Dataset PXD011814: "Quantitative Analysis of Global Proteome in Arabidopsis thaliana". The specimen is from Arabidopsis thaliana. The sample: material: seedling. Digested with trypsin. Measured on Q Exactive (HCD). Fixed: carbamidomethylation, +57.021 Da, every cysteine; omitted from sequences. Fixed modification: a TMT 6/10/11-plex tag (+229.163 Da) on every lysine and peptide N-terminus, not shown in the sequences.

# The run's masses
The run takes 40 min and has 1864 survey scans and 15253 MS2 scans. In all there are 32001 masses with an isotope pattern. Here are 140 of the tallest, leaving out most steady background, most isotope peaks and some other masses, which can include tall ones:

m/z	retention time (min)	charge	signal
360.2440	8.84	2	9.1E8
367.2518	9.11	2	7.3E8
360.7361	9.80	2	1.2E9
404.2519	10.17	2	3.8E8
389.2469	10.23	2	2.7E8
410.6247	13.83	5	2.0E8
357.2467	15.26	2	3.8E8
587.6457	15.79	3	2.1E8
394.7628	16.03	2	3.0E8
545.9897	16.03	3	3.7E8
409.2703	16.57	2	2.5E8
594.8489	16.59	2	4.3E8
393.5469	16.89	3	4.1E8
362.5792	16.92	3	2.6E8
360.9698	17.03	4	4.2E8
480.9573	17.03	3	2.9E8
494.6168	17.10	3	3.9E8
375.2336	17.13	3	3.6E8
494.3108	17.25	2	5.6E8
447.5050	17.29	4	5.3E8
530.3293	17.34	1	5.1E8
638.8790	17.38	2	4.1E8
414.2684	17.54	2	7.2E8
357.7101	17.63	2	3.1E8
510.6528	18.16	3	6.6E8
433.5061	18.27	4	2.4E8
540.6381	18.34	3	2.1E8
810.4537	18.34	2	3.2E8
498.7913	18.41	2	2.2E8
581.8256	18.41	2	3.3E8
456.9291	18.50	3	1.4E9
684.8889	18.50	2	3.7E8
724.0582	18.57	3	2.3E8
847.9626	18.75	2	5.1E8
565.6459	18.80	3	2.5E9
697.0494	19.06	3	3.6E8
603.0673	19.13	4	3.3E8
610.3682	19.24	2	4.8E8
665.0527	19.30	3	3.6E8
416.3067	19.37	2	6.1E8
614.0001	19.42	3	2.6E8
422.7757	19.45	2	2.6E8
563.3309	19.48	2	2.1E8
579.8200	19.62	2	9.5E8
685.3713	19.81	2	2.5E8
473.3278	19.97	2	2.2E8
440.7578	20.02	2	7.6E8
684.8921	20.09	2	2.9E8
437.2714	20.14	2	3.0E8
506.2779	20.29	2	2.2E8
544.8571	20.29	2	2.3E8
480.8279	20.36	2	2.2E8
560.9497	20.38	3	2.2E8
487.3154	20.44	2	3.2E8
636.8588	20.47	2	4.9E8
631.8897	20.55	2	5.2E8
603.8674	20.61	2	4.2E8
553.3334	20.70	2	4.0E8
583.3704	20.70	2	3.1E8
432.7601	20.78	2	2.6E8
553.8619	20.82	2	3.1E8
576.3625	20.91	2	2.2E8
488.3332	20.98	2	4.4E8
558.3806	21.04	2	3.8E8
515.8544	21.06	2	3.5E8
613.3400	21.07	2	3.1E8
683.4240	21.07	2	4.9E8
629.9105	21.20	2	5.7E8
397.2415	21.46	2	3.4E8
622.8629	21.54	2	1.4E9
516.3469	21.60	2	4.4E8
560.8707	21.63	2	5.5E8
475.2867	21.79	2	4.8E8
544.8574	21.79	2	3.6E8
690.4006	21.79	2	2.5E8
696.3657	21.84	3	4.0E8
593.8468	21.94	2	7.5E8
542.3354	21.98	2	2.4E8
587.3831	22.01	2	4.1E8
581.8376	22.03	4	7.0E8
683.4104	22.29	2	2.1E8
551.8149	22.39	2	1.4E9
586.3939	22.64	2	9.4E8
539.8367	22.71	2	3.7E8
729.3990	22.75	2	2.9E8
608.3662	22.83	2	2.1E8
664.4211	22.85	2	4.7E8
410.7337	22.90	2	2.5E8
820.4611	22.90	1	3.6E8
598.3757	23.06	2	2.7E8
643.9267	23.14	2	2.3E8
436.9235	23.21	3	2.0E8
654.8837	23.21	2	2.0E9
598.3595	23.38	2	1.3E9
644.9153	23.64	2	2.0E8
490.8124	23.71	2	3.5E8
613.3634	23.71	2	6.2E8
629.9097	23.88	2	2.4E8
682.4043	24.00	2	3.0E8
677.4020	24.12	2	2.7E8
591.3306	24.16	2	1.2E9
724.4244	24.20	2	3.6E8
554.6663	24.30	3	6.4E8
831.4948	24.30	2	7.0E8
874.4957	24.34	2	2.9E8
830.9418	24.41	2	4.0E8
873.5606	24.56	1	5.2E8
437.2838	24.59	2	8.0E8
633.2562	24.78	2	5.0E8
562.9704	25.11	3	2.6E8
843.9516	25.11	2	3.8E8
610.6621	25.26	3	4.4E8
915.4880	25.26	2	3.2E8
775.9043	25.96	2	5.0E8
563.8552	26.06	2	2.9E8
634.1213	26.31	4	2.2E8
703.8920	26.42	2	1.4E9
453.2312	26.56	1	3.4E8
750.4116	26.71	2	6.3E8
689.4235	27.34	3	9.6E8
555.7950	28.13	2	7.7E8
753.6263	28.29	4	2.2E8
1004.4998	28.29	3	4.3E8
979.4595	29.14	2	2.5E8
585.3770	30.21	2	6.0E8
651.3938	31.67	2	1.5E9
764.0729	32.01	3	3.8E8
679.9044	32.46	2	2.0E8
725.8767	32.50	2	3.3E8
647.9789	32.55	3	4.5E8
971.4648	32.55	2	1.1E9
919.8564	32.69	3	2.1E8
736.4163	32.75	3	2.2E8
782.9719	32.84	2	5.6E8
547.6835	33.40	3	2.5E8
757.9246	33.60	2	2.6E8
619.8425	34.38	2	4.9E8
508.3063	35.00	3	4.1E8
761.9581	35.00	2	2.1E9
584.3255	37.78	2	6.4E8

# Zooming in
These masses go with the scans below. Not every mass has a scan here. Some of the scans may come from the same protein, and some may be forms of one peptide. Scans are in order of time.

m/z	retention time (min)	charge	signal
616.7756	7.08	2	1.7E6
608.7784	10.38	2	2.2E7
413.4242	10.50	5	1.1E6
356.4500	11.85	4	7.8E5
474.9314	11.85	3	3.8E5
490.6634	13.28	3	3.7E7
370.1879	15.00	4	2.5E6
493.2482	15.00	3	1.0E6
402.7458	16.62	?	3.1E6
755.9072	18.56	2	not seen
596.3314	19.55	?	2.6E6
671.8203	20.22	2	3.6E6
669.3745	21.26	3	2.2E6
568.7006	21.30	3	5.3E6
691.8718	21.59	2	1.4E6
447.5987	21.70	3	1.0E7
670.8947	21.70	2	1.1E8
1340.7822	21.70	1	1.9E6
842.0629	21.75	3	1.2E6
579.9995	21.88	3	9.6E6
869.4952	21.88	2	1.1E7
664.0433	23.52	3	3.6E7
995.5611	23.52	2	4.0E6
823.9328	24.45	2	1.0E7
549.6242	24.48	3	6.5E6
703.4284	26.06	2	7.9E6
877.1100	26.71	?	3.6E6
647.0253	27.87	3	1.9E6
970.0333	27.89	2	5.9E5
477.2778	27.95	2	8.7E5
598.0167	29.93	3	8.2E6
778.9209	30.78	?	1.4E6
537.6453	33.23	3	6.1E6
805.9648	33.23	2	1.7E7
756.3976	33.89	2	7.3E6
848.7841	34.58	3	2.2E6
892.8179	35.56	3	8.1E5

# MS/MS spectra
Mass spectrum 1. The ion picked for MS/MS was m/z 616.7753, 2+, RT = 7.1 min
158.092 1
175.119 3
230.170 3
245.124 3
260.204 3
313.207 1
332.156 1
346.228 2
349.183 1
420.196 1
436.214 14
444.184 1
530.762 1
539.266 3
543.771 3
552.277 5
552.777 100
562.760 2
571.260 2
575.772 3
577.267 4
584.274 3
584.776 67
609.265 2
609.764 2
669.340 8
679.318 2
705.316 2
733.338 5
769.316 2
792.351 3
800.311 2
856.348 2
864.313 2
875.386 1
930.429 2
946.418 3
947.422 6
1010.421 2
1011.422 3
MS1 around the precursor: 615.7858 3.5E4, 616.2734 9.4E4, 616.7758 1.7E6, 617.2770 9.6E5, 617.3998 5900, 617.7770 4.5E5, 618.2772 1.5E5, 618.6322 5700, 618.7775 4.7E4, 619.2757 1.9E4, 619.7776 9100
Peak annotations: y1 at 175.119, y3 at 349.183, y4 at 436.214, y7 at 769.316, y8 at 856.348, y1-17 at 158.092, y2-17 at 245.124, y3-17 at 332.156, y7-64 at 705.316, y8-64 at 792.351, b5-64 at 733.338, prec-64^2+ at 584.776, cleaved tag at 230.170
Top hit: M[Oxidation]SAM[Oxidation]DSSSR
Reliability: 0.90
Protein: ATP synthase subunit gamma, mitochondrial (ATPC, Q96250)

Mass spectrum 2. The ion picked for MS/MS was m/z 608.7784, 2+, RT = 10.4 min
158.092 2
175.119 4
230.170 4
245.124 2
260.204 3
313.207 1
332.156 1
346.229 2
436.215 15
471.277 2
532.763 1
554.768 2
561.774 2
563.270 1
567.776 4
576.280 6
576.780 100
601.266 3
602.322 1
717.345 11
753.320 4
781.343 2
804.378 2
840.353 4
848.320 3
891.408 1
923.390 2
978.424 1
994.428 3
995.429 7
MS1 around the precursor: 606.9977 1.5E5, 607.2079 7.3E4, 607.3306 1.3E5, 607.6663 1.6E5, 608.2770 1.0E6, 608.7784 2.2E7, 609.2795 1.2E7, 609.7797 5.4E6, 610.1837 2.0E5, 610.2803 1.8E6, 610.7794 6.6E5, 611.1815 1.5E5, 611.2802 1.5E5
Compared with scan 1, the neutral mass is about 15.99 Da lighter. Recurring here: scan 1's y1 and y4. Moved by the same mass: scan 1's y7 to 753.320, y8 to 840.353.
Peak annotations: y1 at 175.119, y4 at 436.215, y7 at 753.320, y8 at 840.353, b5 at 781.343, y1-17 at 158.092, y2-17 at 245.124, y3-17 at 332.156, b3-64 at 471.277, b4-64 at 602.322, b5-64 at 717.345, b6-64 at 804.378, b7-64 at 891.408, prec-64^2+ at 576.780, cleaved tag at 230.170
Top hit: M[Oxidation]SAMDSSSR
Reliability: 0.99
Protein: ATP synthase subunit gamma, mitochondrial (ATPC, Q96250)

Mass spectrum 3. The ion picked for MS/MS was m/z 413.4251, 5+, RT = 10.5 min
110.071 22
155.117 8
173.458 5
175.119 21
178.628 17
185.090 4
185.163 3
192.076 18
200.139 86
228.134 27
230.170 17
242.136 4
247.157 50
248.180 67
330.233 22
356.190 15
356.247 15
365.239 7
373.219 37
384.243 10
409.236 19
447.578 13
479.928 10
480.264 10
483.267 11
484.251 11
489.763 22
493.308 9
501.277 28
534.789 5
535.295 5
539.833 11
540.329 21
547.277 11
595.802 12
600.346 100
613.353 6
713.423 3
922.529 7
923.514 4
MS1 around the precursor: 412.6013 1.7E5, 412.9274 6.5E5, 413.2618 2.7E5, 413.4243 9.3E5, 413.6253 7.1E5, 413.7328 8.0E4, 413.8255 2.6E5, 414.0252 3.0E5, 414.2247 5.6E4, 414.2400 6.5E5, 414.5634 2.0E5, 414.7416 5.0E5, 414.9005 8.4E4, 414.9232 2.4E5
Peak annotations: no ion series assigned
Top hit: unidentified

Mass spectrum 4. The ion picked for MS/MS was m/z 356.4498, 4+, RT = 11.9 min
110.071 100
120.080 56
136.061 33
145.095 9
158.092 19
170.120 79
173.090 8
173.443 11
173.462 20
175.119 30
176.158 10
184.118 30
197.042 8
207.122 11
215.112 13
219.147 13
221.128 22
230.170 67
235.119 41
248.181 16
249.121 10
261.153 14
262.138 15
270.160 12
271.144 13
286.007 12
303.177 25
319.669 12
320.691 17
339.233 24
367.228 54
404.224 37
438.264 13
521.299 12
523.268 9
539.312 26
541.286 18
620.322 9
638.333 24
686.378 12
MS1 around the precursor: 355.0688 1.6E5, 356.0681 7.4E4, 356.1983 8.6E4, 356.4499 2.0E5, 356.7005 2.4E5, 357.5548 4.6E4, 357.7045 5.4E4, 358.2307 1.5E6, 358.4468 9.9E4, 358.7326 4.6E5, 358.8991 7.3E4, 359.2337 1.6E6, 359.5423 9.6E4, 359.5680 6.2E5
Peak annotations: y1 at 175.119, y3 at 303.177, y4 at 404.224, y5 at 541.286, y5^2+ at 271.144, y6 at 638.333, y6^2+ at 319.669, b1 at 367.228, b1^2+ at 184.118, b2 at 438.264, b3 at 539.312, b3^2+ at 270.160, b4 at 686.378, y1-17 at 158.092, y2-17 at 215.112, y5-18 at 523.268, y5-18^2+ at 262.138, y6-18 at 620.322, b3-18 at 521.299, b3-18^2+ at 261.153, a1 at 339.233, internal-AT-28 at 145.095, internal-AT at 173.090, internal-PH-28 at 207.122, internal-TF-28 at 221.128, internal-PH at 235.119, internal-TF at 249.121, imm(H) at 110.071, imm(F) at 120.080, cleaved tag at 230.170
Top hit: HATFVPHTAGR
Reliability: 0.99
Protein: Small ribosomal subunit protein uS7z (RPS5A, Q9ZUT9) (or a close relative)

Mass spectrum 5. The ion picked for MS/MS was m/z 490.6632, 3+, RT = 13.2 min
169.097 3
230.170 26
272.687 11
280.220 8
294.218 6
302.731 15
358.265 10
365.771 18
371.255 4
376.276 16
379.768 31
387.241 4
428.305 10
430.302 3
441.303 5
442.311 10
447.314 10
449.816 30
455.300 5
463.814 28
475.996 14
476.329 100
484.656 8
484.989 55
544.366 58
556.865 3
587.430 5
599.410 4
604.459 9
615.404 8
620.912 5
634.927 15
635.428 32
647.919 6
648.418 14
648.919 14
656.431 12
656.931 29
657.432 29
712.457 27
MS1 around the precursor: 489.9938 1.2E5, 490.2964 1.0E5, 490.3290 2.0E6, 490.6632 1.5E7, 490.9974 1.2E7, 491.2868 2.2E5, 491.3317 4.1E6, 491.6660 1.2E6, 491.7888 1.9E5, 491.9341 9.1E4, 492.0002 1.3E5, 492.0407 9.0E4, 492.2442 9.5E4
Peak annotations: no ion series assigned
Top hit: no reliable match

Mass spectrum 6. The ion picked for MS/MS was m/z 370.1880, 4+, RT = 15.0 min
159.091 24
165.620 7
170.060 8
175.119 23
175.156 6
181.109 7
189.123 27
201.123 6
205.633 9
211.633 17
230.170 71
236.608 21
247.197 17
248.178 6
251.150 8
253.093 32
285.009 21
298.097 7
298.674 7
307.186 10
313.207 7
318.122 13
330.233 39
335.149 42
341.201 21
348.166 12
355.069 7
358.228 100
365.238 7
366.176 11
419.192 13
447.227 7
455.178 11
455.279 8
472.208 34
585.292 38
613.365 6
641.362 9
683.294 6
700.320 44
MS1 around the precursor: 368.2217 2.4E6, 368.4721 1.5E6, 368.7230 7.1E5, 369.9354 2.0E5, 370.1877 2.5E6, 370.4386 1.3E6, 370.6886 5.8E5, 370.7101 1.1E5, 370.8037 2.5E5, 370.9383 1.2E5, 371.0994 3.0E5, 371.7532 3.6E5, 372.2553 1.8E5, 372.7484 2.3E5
Peak annotations: y1 at 175.119, y2 at 335.149, y3 at 472.208, y3^2+ at 236.608, y4 at 585.292, y5 at 700.320, y6^2+ at 419.192, b1 at 358.228, b2 at 455.279, b3 at 641.362, b5^2+ at 447.227, y2-17 at 318.122, y3-17 at 455.178, y5-17 at 683.294, a1 at 330.233, a3 at 613.365, internal-LH at 251.150, internal-HD at 253.093, internal-HC at 298.097, internal-HDL at 366.176, imm(W) at 159.091, cleaved tag at 230.170
Top hit: QPWHDLHCR
Reliability: 0.99
Protein: Phospholipase D delta (PLDDELTA, Q9C5Y0)

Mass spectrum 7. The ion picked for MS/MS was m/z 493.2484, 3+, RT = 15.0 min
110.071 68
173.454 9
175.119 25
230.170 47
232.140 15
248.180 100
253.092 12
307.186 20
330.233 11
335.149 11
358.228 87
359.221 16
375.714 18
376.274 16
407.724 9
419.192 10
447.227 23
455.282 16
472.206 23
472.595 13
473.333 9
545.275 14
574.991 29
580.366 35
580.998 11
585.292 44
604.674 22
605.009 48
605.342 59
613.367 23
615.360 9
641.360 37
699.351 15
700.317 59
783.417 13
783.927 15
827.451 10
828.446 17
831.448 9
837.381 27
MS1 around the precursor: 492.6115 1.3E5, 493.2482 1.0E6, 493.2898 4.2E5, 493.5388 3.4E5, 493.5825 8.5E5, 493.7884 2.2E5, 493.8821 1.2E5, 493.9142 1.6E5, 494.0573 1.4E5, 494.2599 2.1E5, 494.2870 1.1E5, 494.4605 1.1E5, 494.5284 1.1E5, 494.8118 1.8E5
Same neutral mass as scan 6, at another charge and at about the same time. The peaks in common include scan 6's b3, b5^2+, y1, y2, y3, y4, y5 and y6^2+.
Peak annotations: y1 at 175.119, y2 at 335.149, y3 at 472.206, y4 at 585.292, y5 at 700.317, y6 at 837.381, y6^2+ at 419.192, b1 at 358.228, b2 at 455.282, b3 at 641.360, b5^2+ at 447.227, a1 at 330.233, a3 at 613.367, internal-HD at 253.092, imm(H) at 110.071, cleaved tag at 230.170
Top hit: QPWHDLHCR
Reliability: 0.99
Protein: Phospholipase D delta (PLDDELTA, Q9C5Y0)

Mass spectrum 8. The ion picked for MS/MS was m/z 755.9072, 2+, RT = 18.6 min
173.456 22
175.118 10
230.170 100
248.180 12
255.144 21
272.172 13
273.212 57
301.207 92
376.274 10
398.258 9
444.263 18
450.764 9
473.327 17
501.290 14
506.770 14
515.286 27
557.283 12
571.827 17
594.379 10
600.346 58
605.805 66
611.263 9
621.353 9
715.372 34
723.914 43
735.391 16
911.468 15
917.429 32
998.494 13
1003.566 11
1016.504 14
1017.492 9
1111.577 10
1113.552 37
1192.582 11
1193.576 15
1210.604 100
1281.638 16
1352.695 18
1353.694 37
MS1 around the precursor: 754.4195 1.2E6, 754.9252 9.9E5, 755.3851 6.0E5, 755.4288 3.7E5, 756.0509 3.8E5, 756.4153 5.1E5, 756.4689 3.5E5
Peak annotations: y1 at 175.118, y2 at 272.172, y5 at 600.346, y6 at 715.372, y8 at 917.429, y9 at 1016.504, y10 at 1113.552, y10^2+ at 557.283, y11 at 1210.604, y11^2+ at 605.805, b1 at 301.207, b2 at 398.258, b4 at 594.379, b7 at 911.468, b8 at 998.494, b9 at 1111.577, y2-17 at 255.144, y11-18 at 1192.582, y11-17 at 1193.576, a1 at 273.212, internal-PPVSDD at 611.263, cleaved tag at 230.170
Top hit: APPVSDDSLQPR
Reliability: 0.99
Protein: Acetyl-CoA acetyltransferase 1 (ACCT1, Q9FIK7)

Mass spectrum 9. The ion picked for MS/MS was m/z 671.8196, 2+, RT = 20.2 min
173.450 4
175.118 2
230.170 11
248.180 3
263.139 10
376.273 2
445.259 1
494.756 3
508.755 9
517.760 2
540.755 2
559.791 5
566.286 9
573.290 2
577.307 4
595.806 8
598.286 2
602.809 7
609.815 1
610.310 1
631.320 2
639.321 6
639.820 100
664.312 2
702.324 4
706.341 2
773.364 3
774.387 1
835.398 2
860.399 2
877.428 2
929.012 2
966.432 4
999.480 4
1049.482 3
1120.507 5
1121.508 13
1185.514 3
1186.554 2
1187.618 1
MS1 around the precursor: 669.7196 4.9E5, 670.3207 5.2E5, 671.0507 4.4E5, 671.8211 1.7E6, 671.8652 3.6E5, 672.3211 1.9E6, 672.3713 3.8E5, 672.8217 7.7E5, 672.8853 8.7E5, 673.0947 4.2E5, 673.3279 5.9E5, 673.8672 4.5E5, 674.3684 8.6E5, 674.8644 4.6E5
Peak annotations: y2 at 263.139, y5 at 577.307, y6 at 706.341, y7 at 835.398, y8 at 966.432, b7^2+ at 540.755, b3-64 at 573.290, b5-64 at 773.364, b6-64 at 860.399, prec-64^2+ at 639.820, cleaved tag at 230.170
Top hit: M[Oxidation]MEEASRPF
Reliability: 0.90
Protein: Probable inactive shikimate kinase like 1, chloroplastic (SKL1, Q9LW20)

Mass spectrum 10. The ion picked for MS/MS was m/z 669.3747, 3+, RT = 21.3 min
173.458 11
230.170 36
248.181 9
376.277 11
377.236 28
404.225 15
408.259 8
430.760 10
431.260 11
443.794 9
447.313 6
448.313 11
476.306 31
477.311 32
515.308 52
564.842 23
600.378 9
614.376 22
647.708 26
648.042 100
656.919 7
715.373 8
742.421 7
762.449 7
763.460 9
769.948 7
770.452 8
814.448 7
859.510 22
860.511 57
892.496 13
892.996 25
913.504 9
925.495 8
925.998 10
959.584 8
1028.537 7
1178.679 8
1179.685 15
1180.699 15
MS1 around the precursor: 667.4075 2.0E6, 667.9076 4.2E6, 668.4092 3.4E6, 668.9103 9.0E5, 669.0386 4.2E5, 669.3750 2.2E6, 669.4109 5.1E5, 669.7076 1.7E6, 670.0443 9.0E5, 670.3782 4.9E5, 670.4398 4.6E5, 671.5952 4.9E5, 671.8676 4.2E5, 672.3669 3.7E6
Peak annotations: y4 at 404.225, b3^2+ at 408.259, b5^2+ at 515.308, b6^2+ at 564.842, b7^2+ at 614.376, y7-64 at 715.373, y9-64 at 913.504, y10-64 at 1028.537, prec-64^3+ at 648.042, cleaved tag at 230.170
Top hit: KNNVDVVIM[Oxidation]DTAGR
Reliability: 0.90
Protein: Signal recognition particle subunit SRP54, chloroplastic (FFC, P37107)

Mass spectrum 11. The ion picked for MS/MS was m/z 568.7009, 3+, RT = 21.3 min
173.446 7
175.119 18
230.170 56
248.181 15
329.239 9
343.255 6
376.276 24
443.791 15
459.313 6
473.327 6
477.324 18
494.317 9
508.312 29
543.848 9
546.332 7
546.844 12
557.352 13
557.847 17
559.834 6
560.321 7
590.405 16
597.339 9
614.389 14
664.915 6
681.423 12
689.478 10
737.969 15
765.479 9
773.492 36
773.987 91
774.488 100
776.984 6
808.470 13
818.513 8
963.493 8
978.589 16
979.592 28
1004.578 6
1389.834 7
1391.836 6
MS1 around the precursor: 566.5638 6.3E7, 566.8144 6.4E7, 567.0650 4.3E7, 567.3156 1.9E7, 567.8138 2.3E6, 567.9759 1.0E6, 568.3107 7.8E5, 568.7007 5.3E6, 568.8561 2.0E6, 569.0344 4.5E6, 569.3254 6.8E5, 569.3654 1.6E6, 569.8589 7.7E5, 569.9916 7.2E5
Peak annotations: y1 at 376.276, y2 at 477.324, y3 at 590.405, y4 at 689.478, y5 at 818.513, y7 at 1004.578, y8^2+ at 681.423, b1 at 343.255, b4^2+ at 443.791, b5^2+ at 508.312, b6^2+ at 557.847, b7^2+ at 614.389, b8^2+ at 664.915, y2-18 at 459.313, cleaved tag at 230.170
Top hit: LKGEEVLTK
Reliability: 0.99
Protein: Signal recognition particle subunit SRP54, chloroplastic (FFC, P37107)

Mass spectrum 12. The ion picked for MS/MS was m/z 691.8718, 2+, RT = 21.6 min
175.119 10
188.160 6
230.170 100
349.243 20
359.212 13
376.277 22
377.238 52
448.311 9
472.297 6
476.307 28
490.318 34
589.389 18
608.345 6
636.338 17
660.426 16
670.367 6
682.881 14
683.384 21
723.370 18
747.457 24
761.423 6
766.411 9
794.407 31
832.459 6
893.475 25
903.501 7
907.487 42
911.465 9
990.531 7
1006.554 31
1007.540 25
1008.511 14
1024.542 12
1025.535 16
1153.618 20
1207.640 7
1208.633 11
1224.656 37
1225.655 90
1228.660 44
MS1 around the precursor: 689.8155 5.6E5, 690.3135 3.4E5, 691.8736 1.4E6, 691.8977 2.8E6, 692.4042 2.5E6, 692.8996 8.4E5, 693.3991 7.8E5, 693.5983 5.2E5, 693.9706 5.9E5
Peak annotations: y1 at 175.119, y9 at 911.465, y10 at 1024.542, b1 at 359.212, b2 at 472.297, b5 at 761.423, b6 at 832.459, b7 at 903.501, b8 at 990.531, b10 at 1208.633, cleaved tag at 230.170
Top hit: ELTTSAASFAR
Reliability: 0.90
Protein: Zinc finger (C3HC4-type RING finger) family protein (IAP1, F4ICB5)
Probable second peptide in the scan: FVCSAVNK, charge 2, m/z 691.90; its peaks: y1 at 376.277, b2 at 476.307, y2 at 490.318, y3 at 589.389, b3 at 636.338, y4 at 660.426, b4 at 723.370, y5 at 747.457, b5 at 794.407, b6 at 893.475, y6 at 907.487, y7 at 1006.554

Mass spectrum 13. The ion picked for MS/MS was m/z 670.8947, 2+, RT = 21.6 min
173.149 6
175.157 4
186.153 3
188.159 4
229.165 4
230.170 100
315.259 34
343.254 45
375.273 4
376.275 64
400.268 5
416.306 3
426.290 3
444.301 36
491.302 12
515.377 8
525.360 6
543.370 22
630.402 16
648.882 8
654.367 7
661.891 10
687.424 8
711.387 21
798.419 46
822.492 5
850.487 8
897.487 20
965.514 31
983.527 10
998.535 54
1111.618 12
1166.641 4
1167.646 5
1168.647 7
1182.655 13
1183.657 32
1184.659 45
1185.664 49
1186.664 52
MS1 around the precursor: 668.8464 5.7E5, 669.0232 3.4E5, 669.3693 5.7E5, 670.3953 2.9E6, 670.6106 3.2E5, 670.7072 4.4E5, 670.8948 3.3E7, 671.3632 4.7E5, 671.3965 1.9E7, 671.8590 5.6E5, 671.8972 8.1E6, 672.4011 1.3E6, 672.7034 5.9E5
Peak annotations: y1 at 376.275, y2 at 491.302, y3 at 654.367, y4 at 711.387, y5 at 798.419, y6 at 897.487, y7 at 998.535, b1 at 343.254, b2 at 444.301, b3 at 543.370, b4 at 630.402, b5 at 687.424, b6 at 850.487, b7 at 965.514, b2-18 at 426.290, b3-18 at 525.360, a1 at 315.259, a2 at 416.306, a3 at 515.377, a6 at 822.492, prec-18^2+ at 661.891, cleaved tag at 230.170
Top hit: ITVSGYDK
Reliability: 0.99
Protein: Large ribosomal subunit protein uL6c (RPL6, O23049)

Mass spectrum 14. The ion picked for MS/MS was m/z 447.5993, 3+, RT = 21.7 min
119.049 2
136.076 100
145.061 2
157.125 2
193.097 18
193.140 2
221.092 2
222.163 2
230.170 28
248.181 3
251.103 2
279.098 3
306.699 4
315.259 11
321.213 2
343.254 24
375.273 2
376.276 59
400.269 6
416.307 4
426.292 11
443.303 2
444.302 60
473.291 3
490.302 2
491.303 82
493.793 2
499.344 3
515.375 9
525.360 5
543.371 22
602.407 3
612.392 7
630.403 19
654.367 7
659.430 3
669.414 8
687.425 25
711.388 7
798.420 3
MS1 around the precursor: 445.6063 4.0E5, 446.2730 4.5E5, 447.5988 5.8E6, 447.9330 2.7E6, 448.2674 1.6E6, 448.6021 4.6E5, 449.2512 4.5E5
Same neutral mass as scan 13, at another charge and at about the same time. Shared peaks include scan 13's b3, b4, b5, y1, y2, y3, y4 and y5.
Peak annotations: y1 at 376.276, y2 at 491.303, y3 at 654.367, y4 at 711.388, y5 at 798.420, b1 at 343.254, b2 at 444.302, b3 at 543.371, b4 at 630.403, b5 at 687.425, y2-18 at 473.291, b2-18 at 426.292, b3-18 at 525.360, b4-18 at 612.392, b5-18 at 669.414, a1 at 315.259, a2 at 416.307, a3 at 515.375, a4 at 602.407, a5 at 659.430, internal-SG at 145.061, internal-GY-28 at 193.097, internal-GY at 221.092, internal-YD-28 at 251.103, internal-YD at 279.098, imm(Y) at 136.076, cleaved tag at 230.170
Top hit: ITVSGYDK
Reliability: 0.99
Protein: Large ribosomal subunit protein uL6c (RPL6, O23049)

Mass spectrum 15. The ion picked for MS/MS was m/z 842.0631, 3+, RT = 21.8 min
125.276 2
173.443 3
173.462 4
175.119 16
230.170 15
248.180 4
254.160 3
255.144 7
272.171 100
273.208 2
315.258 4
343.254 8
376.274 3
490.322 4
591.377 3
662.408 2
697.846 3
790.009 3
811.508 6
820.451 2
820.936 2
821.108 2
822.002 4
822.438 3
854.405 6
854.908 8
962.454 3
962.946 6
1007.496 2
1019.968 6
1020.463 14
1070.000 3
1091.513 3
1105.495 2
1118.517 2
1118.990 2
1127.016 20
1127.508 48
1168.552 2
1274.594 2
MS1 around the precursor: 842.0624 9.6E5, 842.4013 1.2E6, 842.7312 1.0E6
Peak annotations: y1 at 175.119, y2 at 272.171, b1 at 343.254, b2 at 490.322, b3 at 591.377, b4 at 662.408, b5 at 822.438, b10^2+ at 697.846, b13^2+ at 854.405, b15^2+ at 962.454, b16^2+ at 1019.968, b18^2+ at 1127.016, y2-18 at 254.160, y2-17 at 255.144, a1 at 315.258, cleaved tag at 230.170, b13^2+ iso1 at 854.908, b18^2+ iso1 at 1127.508
Top hit: LFTACNACARPTDTDDVDPR
Reliability: 0.99
Protein: Phospholipase D delta (PLDDELTA, Q9C5Y0)

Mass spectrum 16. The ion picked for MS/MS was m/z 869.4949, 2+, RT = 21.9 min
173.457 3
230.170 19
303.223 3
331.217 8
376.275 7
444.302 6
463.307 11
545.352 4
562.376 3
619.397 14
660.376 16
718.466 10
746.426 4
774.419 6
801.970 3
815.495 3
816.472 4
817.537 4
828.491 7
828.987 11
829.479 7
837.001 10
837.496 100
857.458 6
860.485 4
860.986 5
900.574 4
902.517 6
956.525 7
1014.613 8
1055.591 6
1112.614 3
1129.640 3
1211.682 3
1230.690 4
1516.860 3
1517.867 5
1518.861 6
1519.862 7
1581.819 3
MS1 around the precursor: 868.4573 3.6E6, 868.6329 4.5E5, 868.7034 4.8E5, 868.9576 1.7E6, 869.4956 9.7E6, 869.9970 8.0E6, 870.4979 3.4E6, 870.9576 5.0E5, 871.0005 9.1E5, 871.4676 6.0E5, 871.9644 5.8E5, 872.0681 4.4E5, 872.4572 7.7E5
Peak annotations: y1 at 376.275, y2 at 463.307, y3 at 562.376, y4 at 619.397, y5 at 718.466, y6 at 817.537, b1 at 331.217, b2 at 444.302, b3 at 545.352, b4 at 660.376, b5 at 774.419, y7-64 at 900.574, y8-64 at 1014.613, y9-64 at 1129.640, y10-64 at 1230.690, b6-64 at 857.458, b7-64 at 956.525, b8-64 at 1055.591, b9-64 at 1112.614, b10-64 at 1211.682, a1 at 303.223, a5 at 746.426, prec-64^2+ at 837.496, prec-18^2+ at 860.485, prec-17^2+ at 860.986, cleaved tag at 230.170
Top hit: TLTDNM[Oxidation]VVGVSK
Reliability: 0.99
Protein: Large ribosomal subunit protein uL6c (RPL6, O23049)

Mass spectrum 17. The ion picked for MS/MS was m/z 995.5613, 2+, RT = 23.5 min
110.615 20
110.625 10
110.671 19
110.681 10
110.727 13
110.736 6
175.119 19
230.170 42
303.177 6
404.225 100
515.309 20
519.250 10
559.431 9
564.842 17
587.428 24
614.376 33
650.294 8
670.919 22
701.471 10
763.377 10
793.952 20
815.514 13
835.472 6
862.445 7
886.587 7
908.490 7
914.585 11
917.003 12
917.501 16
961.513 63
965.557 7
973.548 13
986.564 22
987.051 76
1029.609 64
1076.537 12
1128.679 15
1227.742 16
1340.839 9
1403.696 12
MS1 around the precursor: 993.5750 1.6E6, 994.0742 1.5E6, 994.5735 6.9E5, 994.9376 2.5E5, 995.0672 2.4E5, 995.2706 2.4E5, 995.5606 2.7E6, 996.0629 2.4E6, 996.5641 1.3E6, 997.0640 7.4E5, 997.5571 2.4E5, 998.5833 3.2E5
Peak annotations: y1 at 175.119, y3 at 303.177, y4 at 404.225, y5 at 519.250, y6 at 650.294, y7 at 763.377, y8 at 862.445, y9 at 961.513, y10 at 1076.537, y13 at 1403.696, b1 at 587.428, b2 at 701.471, b3 at 815.514, b4 at 914.585, b5 at 1029.609, b6 at 1128.679, b7 at 1227.742, b7^2+ at 614.376, b8 at 1340.839, b8^2+ at 670.919, b10^2+ at 793.952, b11-18^2+ at 835.472, a1 at 559.431, a4 at 886.587, prec-18^2+ at 986.564, prec-17^2+ at 987.051, cleaved tag at 230.170
Top hit: KNNVDVVIMDTAGR
Reliability: 0.99
Protein: Signal recognition particle subunit SRP54, chloroplastic (FFC, P37107)

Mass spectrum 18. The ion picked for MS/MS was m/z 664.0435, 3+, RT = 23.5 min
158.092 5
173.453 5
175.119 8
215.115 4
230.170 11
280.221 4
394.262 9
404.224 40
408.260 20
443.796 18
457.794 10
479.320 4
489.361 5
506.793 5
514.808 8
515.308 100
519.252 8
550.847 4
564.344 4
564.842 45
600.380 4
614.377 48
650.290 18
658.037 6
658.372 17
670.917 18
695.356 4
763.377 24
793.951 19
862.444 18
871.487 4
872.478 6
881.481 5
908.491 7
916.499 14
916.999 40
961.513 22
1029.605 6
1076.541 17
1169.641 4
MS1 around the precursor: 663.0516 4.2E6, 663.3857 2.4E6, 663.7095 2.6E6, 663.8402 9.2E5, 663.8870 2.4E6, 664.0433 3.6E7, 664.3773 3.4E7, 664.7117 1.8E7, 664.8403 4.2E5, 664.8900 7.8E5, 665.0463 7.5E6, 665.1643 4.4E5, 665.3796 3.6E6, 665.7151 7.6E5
The same neutral mass as scan 17, at another charge and at about the same time. The peaks in common include scan 17's y1, y4, y5, y6, y7, y8, y9 and y10.
Peak annotations: y1 at 175.119, y4 at 404.224, y5 at 519.252, y6 at 650.290, y7 at 763.377, y8 at 862.444, y9 at 961.513, y10 at 1076.541, b3^2+ at 408.260, b4^2+ at 457.794, b5 at 1029.605, b5^2+ at 515.308, b6^2+ at 564.842, b7^2+ at 614.377, b8^2+ at 670.917, b10^2+ at 793.951, y1-17 at 158.092, y2-17 at 215.115, b5-17^2+ at 506.793, b12-17^2+ at 871.487, prec-18^3+ at 658.037, prec-17^3+ at 658.372, cleaved tag at 230.170
Top hit: KNNVDVVIMDTAGR
Reliability: 0.99
Protein: Signal recognition particle subunit SRP54, chloroplastic (FFC, P37107)

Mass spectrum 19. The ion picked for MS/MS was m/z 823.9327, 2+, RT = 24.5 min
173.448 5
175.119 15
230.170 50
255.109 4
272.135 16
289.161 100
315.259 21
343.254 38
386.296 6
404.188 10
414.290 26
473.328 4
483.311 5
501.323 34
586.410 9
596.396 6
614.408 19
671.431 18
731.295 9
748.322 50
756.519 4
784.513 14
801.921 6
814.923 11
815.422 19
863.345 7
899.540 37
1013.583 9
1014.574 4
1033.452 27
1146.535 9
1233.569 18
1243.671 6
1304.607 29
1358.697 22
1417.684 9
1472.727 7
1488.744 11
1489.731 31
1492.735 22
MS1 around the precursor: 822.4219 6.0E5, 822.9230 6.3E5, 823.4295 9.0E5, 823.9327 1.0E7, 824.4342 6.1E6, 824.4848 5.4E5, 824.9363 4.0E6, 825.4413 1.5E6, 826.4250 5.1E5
Peak annotations: y1 at 175.119, y2 at 289.161, y3 at 404.188, y6 at 748.322, y7 at 863.345, y9 at 1033.452, y10 at 1146.535, y11 at 1233.569, y12 at 1304.607, b1 at 343.254, b2 at 414.290, b3 at 501.323, b4 at 614.408, b5 at 671.431, b6 at 784.513, b7 at 899.540, b8 at 1013.583, b10 at 1243.671, b11 at 1358.697, y2-17 at 272.135, y6-17 at 731.295, b3-18 at 483.311, b4-18 at 596.396, a1 at 315.259, a2 at 386.296, a3 at 473.328, a4 at 586.410, a6 at 756.519, prec-18^2+ at 814.923, prec-17^2+ at 815.422, cleaved tag at 230.170
Top hit: LASIGLDNTEDNR
Reliability: 0.99
Protein: Fructose-bisphosphate aldolase 3, chloroplastic (FBA3, Q9ZU52)

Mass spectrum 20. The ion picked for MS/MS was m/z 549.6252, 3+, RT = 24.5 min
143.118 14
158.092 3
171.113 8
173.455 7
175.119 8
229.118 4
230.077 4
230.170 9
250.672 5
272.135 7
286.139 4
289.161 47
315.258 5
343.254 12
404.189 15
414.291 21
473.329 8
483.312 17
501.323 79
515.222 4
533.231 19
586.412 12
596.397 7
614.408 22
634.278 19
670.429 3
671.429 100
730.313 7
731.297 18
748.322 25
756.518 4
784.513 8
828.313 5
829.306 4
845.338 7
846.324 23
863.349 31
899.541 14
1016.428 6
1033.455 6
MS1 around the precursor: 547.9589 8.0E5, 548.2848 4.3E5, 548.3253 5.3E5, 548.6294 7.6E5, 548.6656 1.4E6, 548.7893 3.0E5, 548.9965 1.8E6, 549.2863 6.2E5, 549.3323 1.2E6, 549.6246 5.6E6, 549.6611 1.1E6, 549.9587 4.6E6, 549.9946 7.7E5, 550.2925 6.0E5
Same neutral mass as scan 19, in a different charge state and at about the same time. Shared peaks include scan 19's b6, b7, y1, y2, y3, y6, y7 and y9.
Peak annotations: y1 at 175.119, y2 at 289.161, y3 at 404.189, y4 at 533.231, y5 at 634.278, y6 at 748.322, y7 at 863.349, y9 at 1033.455, b1 at 343.254, b2 at 414.291, b3 at 501.323, b4 at 614.408, b5 at 671.429, b6 at 784.513, b7 at 899.541, y1-17 at 158.092, y2-17 at 272.135, y4-18 at 515.222, y6-18 at 730.313, y6-17 at 731.297, y7-18 at 845.338, y7-17 at 846.324, y9-17 at 1016.428, b3-18 at 483.312, b4-18 at 596.397, a1 at 315.258, a3 at 473.329, a4 at 586.412, a6 at 756.518, internal-IG-28 at 143.118, internal-IG at 171.113, internal-LD at 229.118, internal-DN at 230.077, internal-GLD at 286.139, cleaved tag at 230.170
Top hit: LASIGLDNTEDNR
Reliability: 0.99
Protein: Fructose-bisphosphate aldolase 3, chloroplastic (FBA3, Q9ZU52)

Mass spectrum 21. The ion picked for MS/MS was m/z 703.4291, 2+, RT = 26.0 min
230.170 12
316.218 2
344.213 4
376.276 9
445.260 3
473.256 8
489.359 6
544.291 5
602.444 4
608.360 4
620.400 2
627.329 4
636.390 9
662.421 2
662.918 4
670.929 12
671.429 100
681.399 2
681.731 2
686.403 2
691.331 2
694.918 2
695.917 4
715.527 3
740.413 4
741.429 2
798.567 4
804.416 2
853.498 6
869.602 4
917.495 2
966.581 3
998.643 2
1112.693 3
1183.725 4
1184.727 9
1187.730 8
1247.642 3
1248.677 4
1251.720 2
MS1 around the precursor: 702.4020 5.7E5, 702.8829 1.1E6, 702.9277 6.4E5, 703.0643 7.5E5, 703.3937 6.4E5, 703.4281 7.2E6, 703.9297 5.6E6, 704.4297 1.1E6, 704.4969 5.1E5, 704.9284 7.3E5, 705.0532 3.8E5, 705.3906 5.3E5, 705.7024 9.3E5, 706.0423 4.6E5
Peak annotations: y1 at 376.276, y2 at 489.359, y3 at 602.444, y4 at 715.527, b1 at 344.213, b2 at 473.256, b3 at 544.291, b4 at 691.331, b5 at 804.416, b6 at 917.495, y5-64 at 798.567, y6-64 at 869.602, y7-64 at 998.643, b4-64 at 627.329, b5-64 at 740.413, b6-64 at 853.498, b7-64 at 966.581, a1 at 316.218, a2 at 445.260, prec-64^2+ at 671.429, prec-17^2+ at 694.918, cleaved tag at 230.170
Top hit: NEAM[Oxidation]LLLK
Reliability: 0.99
Protein: Protein RETICULATA-RELATED 4, chloroplastic (RER4, Q94CJ5)

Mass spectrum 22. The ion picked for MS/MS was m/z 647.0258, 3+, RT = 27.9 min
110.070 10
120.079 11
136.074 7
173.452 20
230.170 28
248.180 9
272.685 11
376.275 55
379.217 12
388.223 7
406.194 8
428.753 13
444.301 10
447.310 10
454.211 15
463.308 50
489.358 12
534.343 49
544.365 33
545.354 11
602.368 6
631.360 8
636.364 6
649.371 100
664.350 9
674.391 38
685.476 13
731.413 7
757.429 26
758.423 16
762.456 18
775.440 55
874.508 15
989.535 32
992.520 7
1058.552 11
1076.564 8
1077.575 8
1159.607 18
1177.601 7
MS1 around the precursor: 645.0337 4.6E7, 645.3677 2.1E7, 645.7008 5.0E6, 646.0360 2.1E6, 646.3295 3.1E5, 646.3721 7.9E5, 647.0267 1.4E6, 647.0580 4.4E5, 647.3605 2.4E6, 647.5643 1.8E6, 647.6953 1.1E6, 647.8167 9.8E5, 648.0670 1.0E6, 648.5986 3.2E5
Peak annotations: y1 at 376.275, y2 at 463.308, y3 at 534.343, y4 at 649.371, y5 at 762.456, b2 at 444.301, b3 at 545.354, b4 at 674.391, b5 at 775.440, b6 at 874.508, b7 at 989.535, b8 at 1076.564, y4-18 at 631.360, b5-18 at 757.429, b8-18 at 1058.552, b9-18 at 1159.607, cleaved tag at 230.170, b8 iso1 at 1077.575
Top hit: TITETVDSTIDASK
Reliability: 0.99
Protein: Alanine-tRNA ligase (At2g45060, Q94AZ5)

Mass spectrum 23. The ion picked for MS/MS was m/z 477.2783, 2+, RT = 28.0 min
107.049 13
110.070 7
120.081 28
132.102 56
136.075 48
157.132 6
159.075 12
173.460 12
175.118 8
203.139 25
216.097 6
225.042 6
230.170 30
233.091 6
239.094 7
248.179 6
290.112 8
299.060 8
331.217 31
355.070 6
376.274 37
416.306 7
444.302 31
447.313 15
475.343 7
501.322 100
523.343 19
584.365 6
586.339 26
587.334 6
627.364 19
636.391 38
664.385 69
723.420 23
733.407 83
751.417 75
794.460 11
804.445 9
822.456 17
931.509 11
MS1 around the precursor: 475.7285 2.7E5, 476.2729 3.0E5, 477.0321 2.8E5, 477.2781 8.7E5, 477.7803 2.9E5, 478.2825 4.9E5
Peak annotations: y1 at 132.102, y2 at 203.139, b1 at 331.217, b2 at 444.302, b3 at 501.322, b4 at 664.385, b5 at 751.417, b6 at 822.456, b5-18 at 733.407, b6-18 at 804.445, a2 at 416.306, a4 at 636.391, a5 at 723.420, a6 at 794.460, internal-SA at 159.075, imm(Y) at 136.075, cleaved tag at 230.170
Top hit: TIGYSAL
Reliability: 0.99
Protein: Acetyl-CoA acetyltransferase 1 (ACCT1, Q9FIK7)

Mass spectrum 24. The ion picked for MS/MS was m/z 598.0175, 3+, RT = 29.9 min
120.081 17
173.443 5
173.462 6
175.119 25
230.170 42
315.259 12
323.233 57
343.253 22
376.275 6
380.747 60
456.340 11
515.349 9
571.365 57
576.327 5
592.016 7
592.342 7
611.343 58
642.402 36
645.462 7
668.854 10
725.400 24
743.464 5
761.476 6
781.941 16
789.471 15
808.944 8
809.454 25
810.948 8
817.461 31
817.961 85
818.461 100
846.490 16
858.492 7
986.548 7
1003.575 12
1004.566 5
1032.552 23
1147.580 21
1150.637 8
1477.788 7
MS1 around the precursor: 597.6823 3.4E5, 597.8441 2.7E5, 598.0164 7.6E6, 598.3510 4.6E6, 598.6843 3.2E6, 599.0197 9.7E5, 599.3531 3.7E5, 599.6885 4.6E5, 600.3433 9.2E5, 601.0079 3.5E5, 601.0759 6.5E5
Peak annotations: y1 at 175.119, y3 at 645.462, y3^2+ at 323.233, y4^2+ at 380.747, y7 at 1003.575, y8 at 1150.637, y9^2+ at 611.343, y10^2+ at 668.854, y11^2+ at 725.400, b1 at 343.253, b2 at 456.340, b3 at 571.365, b4 at 642.402, b5 at 789.471, b6 at 846.490, b8 at 1032.552, b9 at 1147.580, y2-17 at 515.349, y4-17 at 743.464, y5-17 at 858.492, y7-17 at 986.548, a1 at 315.259, a5 at 761.476, a8 at 1004.566, prec-18^3+ at 592.016, prec-17^3+ at 592.342, imm(F) at 120.081, cleaved tag at 230.170
Top hit: LLDAFGADDLKR
Reliability: 0.99
Protein: hypothetical protein (AT9943_LOCUS93, A0A7G2DPA7)

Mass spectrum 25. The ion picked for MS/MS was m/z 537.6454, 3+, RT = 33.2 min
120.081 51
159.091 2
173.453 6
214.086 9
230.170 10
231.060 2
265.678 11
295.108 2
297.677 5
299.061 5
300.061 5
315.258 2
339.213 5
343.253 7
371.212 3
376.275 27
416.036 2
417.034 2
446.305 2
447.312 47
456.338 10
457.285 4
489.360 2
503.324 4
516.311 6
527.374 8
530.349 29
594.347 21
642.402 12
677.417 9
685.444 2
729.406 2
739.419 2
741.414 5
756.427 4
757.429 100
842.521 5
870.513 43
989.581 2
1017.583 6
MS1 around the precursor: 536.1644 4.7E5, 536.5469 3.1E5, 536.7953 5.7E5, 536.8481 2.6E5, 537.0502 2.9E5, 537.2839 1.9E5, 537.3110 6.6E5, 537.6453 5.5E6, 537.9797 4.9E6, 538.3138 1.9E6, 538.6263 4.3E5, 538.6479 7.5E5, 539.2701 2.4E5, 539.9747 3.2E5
Peak annotations: y1 at 376.275, y2 at 447.312, y3 at 594.347, y3^2+ at 297.677, y4 at 741.414, y4^2+ at 371.212, b1 at 343.253, b2 at 456.338, b3 at 527.374, b4 at 642.402, b5 at 757.429, b6 at 870.513, b7 at 1017.583, y3-64 at 530.349, y3-64^2+ at 265.678, y4-64 at 677.417, y4-64^2+ at 339.213, b5-18 at 739.419, a1 at 315.258, a6 at 842.521, a7 at 989.581, prec-64^3+ at 516.311, internal-DD at 231.060, internal-FM[Oxidation] at 295.108, imm(F) at 120.081, cleaved tag at 230.170
Top hit: LLADDLFM[Oxidation]AK
Reliability: 0.99
Protein: Protein RETICULATA-RELATED 4, chloroplastic (RER4, Q94CJ5)

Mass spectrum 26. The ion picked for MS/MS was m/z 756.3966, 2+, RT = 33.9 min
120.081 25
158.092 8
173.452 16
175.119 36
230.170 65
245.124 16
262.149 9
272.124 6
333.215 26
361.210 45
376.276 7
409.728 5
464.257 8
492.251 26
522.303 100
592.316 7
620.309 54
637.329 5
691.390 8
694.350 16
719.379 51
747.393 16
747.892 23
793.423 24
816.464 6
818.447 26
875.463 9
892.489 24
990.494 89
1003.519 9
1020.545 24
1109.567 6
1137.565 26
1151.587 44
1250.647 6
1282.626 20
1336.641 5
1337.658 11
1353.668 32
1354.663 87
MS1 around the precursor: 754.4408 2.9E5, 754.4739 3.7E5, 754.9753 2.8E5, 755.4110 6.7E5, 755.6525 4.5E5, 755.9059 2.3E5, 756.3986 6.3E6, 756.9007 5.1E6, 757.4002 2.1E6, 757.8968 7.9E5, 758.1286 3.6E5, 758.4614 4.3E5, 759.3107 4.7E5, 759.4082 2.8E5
Peak annotations: y1 at 175.119, y2 at 262.149, y4 at 522.303, y5 at 637.329, y6 at 694.350, y7 at 793.423, y8 at 892.489, y9 at 1020.545, y10 at 1151.587, b1 at 361.210, b2 at 492.251, b3 at 620.309, b4 at 719.379, b5 at 818.447, b6 at 875.463, b7 at 990.494, b8 at 1137.565, b9 at 1250.647, y1-17 at 158.092, y2-17 at 245.124, y9-17 at 1003.519, a1 at 333.215, a2 at 464.257, a3 at 592.316, a8 at 1109.567, prec-18^2+ at 747.393, prec-17^2+ at 747.892, internal-VGD at 272.124, imm(F) at 120.081, cleaved tag at 230.170
Top hit: MMQVVGDFISR
Reliability: 0.99
Protein: UDP-glycosyltransferase 73B1 (UGT73B1, Q8VZE9)

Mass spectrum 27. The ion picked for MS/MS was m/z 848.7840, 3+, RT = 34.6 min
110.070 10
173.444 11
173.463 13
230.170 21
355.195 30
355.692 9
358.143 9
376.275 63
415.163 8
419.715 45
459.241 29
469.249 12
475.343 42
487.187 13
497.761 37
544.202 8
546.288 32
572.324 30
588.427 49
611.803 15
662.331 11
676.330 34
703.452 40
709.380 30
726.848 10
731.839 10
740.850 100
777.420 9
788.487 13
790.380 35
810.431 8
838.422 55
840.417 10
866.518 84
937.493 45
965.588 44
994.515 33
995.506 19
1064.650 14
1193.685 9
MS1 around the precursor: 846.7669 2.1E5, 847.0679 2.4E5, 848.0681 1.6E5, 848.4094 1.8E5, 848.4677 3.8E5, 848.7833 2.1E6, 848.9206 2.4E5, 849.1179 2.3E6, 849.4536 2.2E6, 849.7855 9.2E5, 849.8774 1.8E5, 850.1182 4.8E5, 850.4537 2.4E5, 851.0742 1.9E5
Peak annotations: y1 at 376.275, y2 at 475.343, y3 at 588.427, y4 at 703.452, y5 at 866.518, y6 at 965.588, y7 at 1064.650, y8 at 1193.685, b2 at 459.241, b3 at 572.324, b4 at 709.380, b4^2+ at 355.195, b5 at 838.422, b5^2+ at 419.715, b6 at 937.493, b6^2+ at 469.249, b7 at 994.515, b7^2+ at 497.761, b8^2+ at 546.288, b9^2+ at 611.803, b10^2+ at 676.330, b11^2+ at 740.850, b12^2+ at 790.380, b11-18^2+ at 731.839, a5 at 810.431, internal-PME at 358.143, internal-GPME at 415.163, internal-PMEE at 487.187, imm(H) at 110.070, cleaved tag at 230.170
Top hit: NDIHEVGPMEEVVYDLVK
Reliability: 0.99
Protein: Photosynthetic NDH subunit of lumenal location 1, chloroplastic (PNSL1, O80634)

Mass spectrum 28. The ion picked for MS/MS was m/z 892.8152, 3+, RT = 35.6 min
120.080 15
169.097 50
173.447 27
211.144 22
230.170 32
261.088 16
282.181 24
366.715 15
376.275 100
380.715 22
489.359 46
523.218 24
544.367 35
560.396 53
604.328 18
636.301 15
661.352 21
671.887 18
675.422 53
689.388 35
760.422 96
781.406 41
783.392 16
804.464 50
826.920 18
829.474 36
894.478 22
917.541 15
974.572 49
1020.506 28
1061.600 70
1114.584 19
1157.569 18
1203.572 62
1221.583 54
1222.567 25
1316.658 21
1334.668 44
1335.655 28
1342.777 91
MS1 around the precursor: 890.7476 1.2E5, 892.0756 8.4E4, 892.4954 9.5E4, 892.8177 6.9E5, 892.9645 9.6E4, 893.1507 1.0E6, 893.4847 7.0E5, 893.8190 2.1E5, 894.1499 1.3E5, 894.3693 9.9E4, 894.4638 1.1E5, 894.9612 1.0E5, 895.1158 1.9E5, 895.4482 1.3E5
Peak annotations: y1 at 376.275, y2 at 489.359, y3 at 560.396, y4 at 675.422, y5 at 804.464, y6 at 917.541, y7 at 974.572, y8 at 1061.600, y11 at 1342.777, y11^2+ at 671.887, b3 at 604.328, b4 at 661.352, b5 at 760.422, b7 at 1020.506, b10 at 1221.583, b11 at 1334.668, b10-18 at 1203.572, b11-18 at 1316.658, internal-PA at 169.097, internal-IP at 211.144, internal-ME at 261.088, internal-IPA at 282.181, cleaved tag at 230.170
Top hit: NLM[Oxidation]GVMEGGSIPALSGLEDALK
Reliability: 0.99
Protein: Signal recognition particle subunit SRP54, chloroplastic (FFC, P37107)

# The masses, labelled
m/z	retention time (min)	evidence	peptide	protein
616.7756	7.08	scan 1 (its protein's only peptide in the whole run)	M[Oxidation]SAM[Oxidation]DSSSR	ATPC (rests on one peptide)
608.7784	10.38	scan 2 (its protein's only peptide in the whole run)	M[Oxidation]SAMDSSSR	ATPC (rests on one peptide)
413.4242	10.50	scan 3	no label	-
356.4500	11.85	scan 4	HATFVPHTAGR	RPS5A (or a close relative)
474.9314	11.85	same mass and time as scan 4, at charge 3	HATFVPHTAGR	RPS5A (or a close relative)
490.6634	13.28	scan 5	no label	-
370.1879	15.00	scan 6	QPWHDLHCR	PLDDELTA
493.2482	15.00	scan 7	QPWHDLHCR	PLDDELTA
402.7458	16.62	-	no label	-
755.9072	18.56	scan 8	APPVSDDSLQPR	ACCT1
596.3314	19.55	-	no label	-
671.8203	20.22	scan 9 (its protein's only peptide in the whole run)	M[Oxidation]MEEASRPF	SKL1 (rests on one peptide)
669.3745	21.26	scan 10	KNNVDVVIM[Oxidation]DTAGR	FFC
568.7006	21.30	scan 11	LKGEEVLTK	FFC
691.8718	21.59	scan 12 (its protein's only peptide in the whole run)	ELTTSAASFAR	IAP1 (rests on one peptide)
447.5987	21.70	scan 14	ITVSGYDK	RPL6
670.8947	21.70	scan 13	ITVSGYDK	RPL6
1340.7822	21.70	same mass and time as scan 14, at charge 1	ITVSGYDK	RPL6
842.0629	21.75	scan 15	LFTACNACARPTDTDDVDPR	PLDDELTA
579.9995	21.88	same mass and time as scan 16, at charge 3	TLTDNM[Oxidation]VVGVSK	RPL6
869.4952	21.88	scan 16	TLTDNM[Oxidation]VVGVSK	RPL6
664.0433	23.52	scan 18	KNNVDVVIMDTAGR	FFC
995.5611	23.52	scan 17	KNNVDVVIMDTAGR	FFC
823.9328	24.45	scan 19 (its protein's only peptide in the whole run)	LASIGLDNTEDNR	FBA3 (rests on one peptide)
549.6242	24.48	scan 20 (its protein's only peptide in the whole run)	LASIGLDNTEDNR	FBA3 (rests on one peptide)
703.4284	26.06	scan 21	NEAM[Oxidation]LLLK	RER4
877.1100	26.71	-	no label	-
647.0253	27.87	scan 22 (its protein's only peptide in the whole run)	TITETVDSTIDASK	Alanine-tRNA ligase (Q94AZ5) (rests on one peptide)
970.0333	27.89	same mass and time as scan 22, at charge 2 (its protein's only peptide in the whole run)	TITETVDSTIDASK	Alanine-tRNA ligase (Q94AZ5) (rests on one peptide)
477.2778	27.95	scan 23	TIGYSAL	ACCT1
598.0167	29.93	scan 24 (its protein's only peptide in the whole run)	LLDAFGADDLKR	hypothetical protein (A0A7G2DPA7) (rests on one peptide)
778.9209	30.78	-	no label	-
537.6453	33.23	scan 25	LLADDLFM[Oxidation]AK	RER4
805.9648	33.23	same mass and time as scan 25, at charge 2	LLADDLFM[Oxidation]AK	RER4
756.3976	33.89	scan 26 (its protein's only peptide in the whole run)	MMQVVGDFISR	UGT73B1 (rests on one peptide)
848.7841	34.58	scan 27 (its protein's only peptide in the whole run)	NDIHEVGPMEEVVYDLVK	PNSL1 (rests on one peptide)
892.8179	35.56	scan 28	NLM[Oxidation]GVMEGGSIPALSGLEDALK	FFC

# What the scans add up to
- Scans 6, 7 and 15: 2 peptides of Phospholipase D delta (PLDDELTA, Q9C5Y0). These scans cover residues 39-58 and 437-445 of its 868 residues.
- Scans 8 and 23: 2 peptides of Acetyl-CoA acetyltransferase 1 (ACCT1, Q9FIK7). These scans cover residues 2-13 and 409-415 of its 415 residues.
- Scans 10, 11, 17, 18 and 28: 3 peptides of Signal recognition particle subunit SRP54, chloroplastic (FFC, P37107). These scans cover residues 92-100, 256-269 and 504-525 of its 564 residues.
- Scans 13, 14 and 16: 2 peptides of Large ribosomal subunit protein uL6c (RPL6, O23049). These scans cover residues 113-124 and 174-181 of its 223 residues.
- Scans 21 and 25: 2 peptides of Protein RETICULATA-RELATED 4, chloroplastic (RER4, Q94CJ5). These scans cover residues 103-110 and 162-171 of its 386 residues.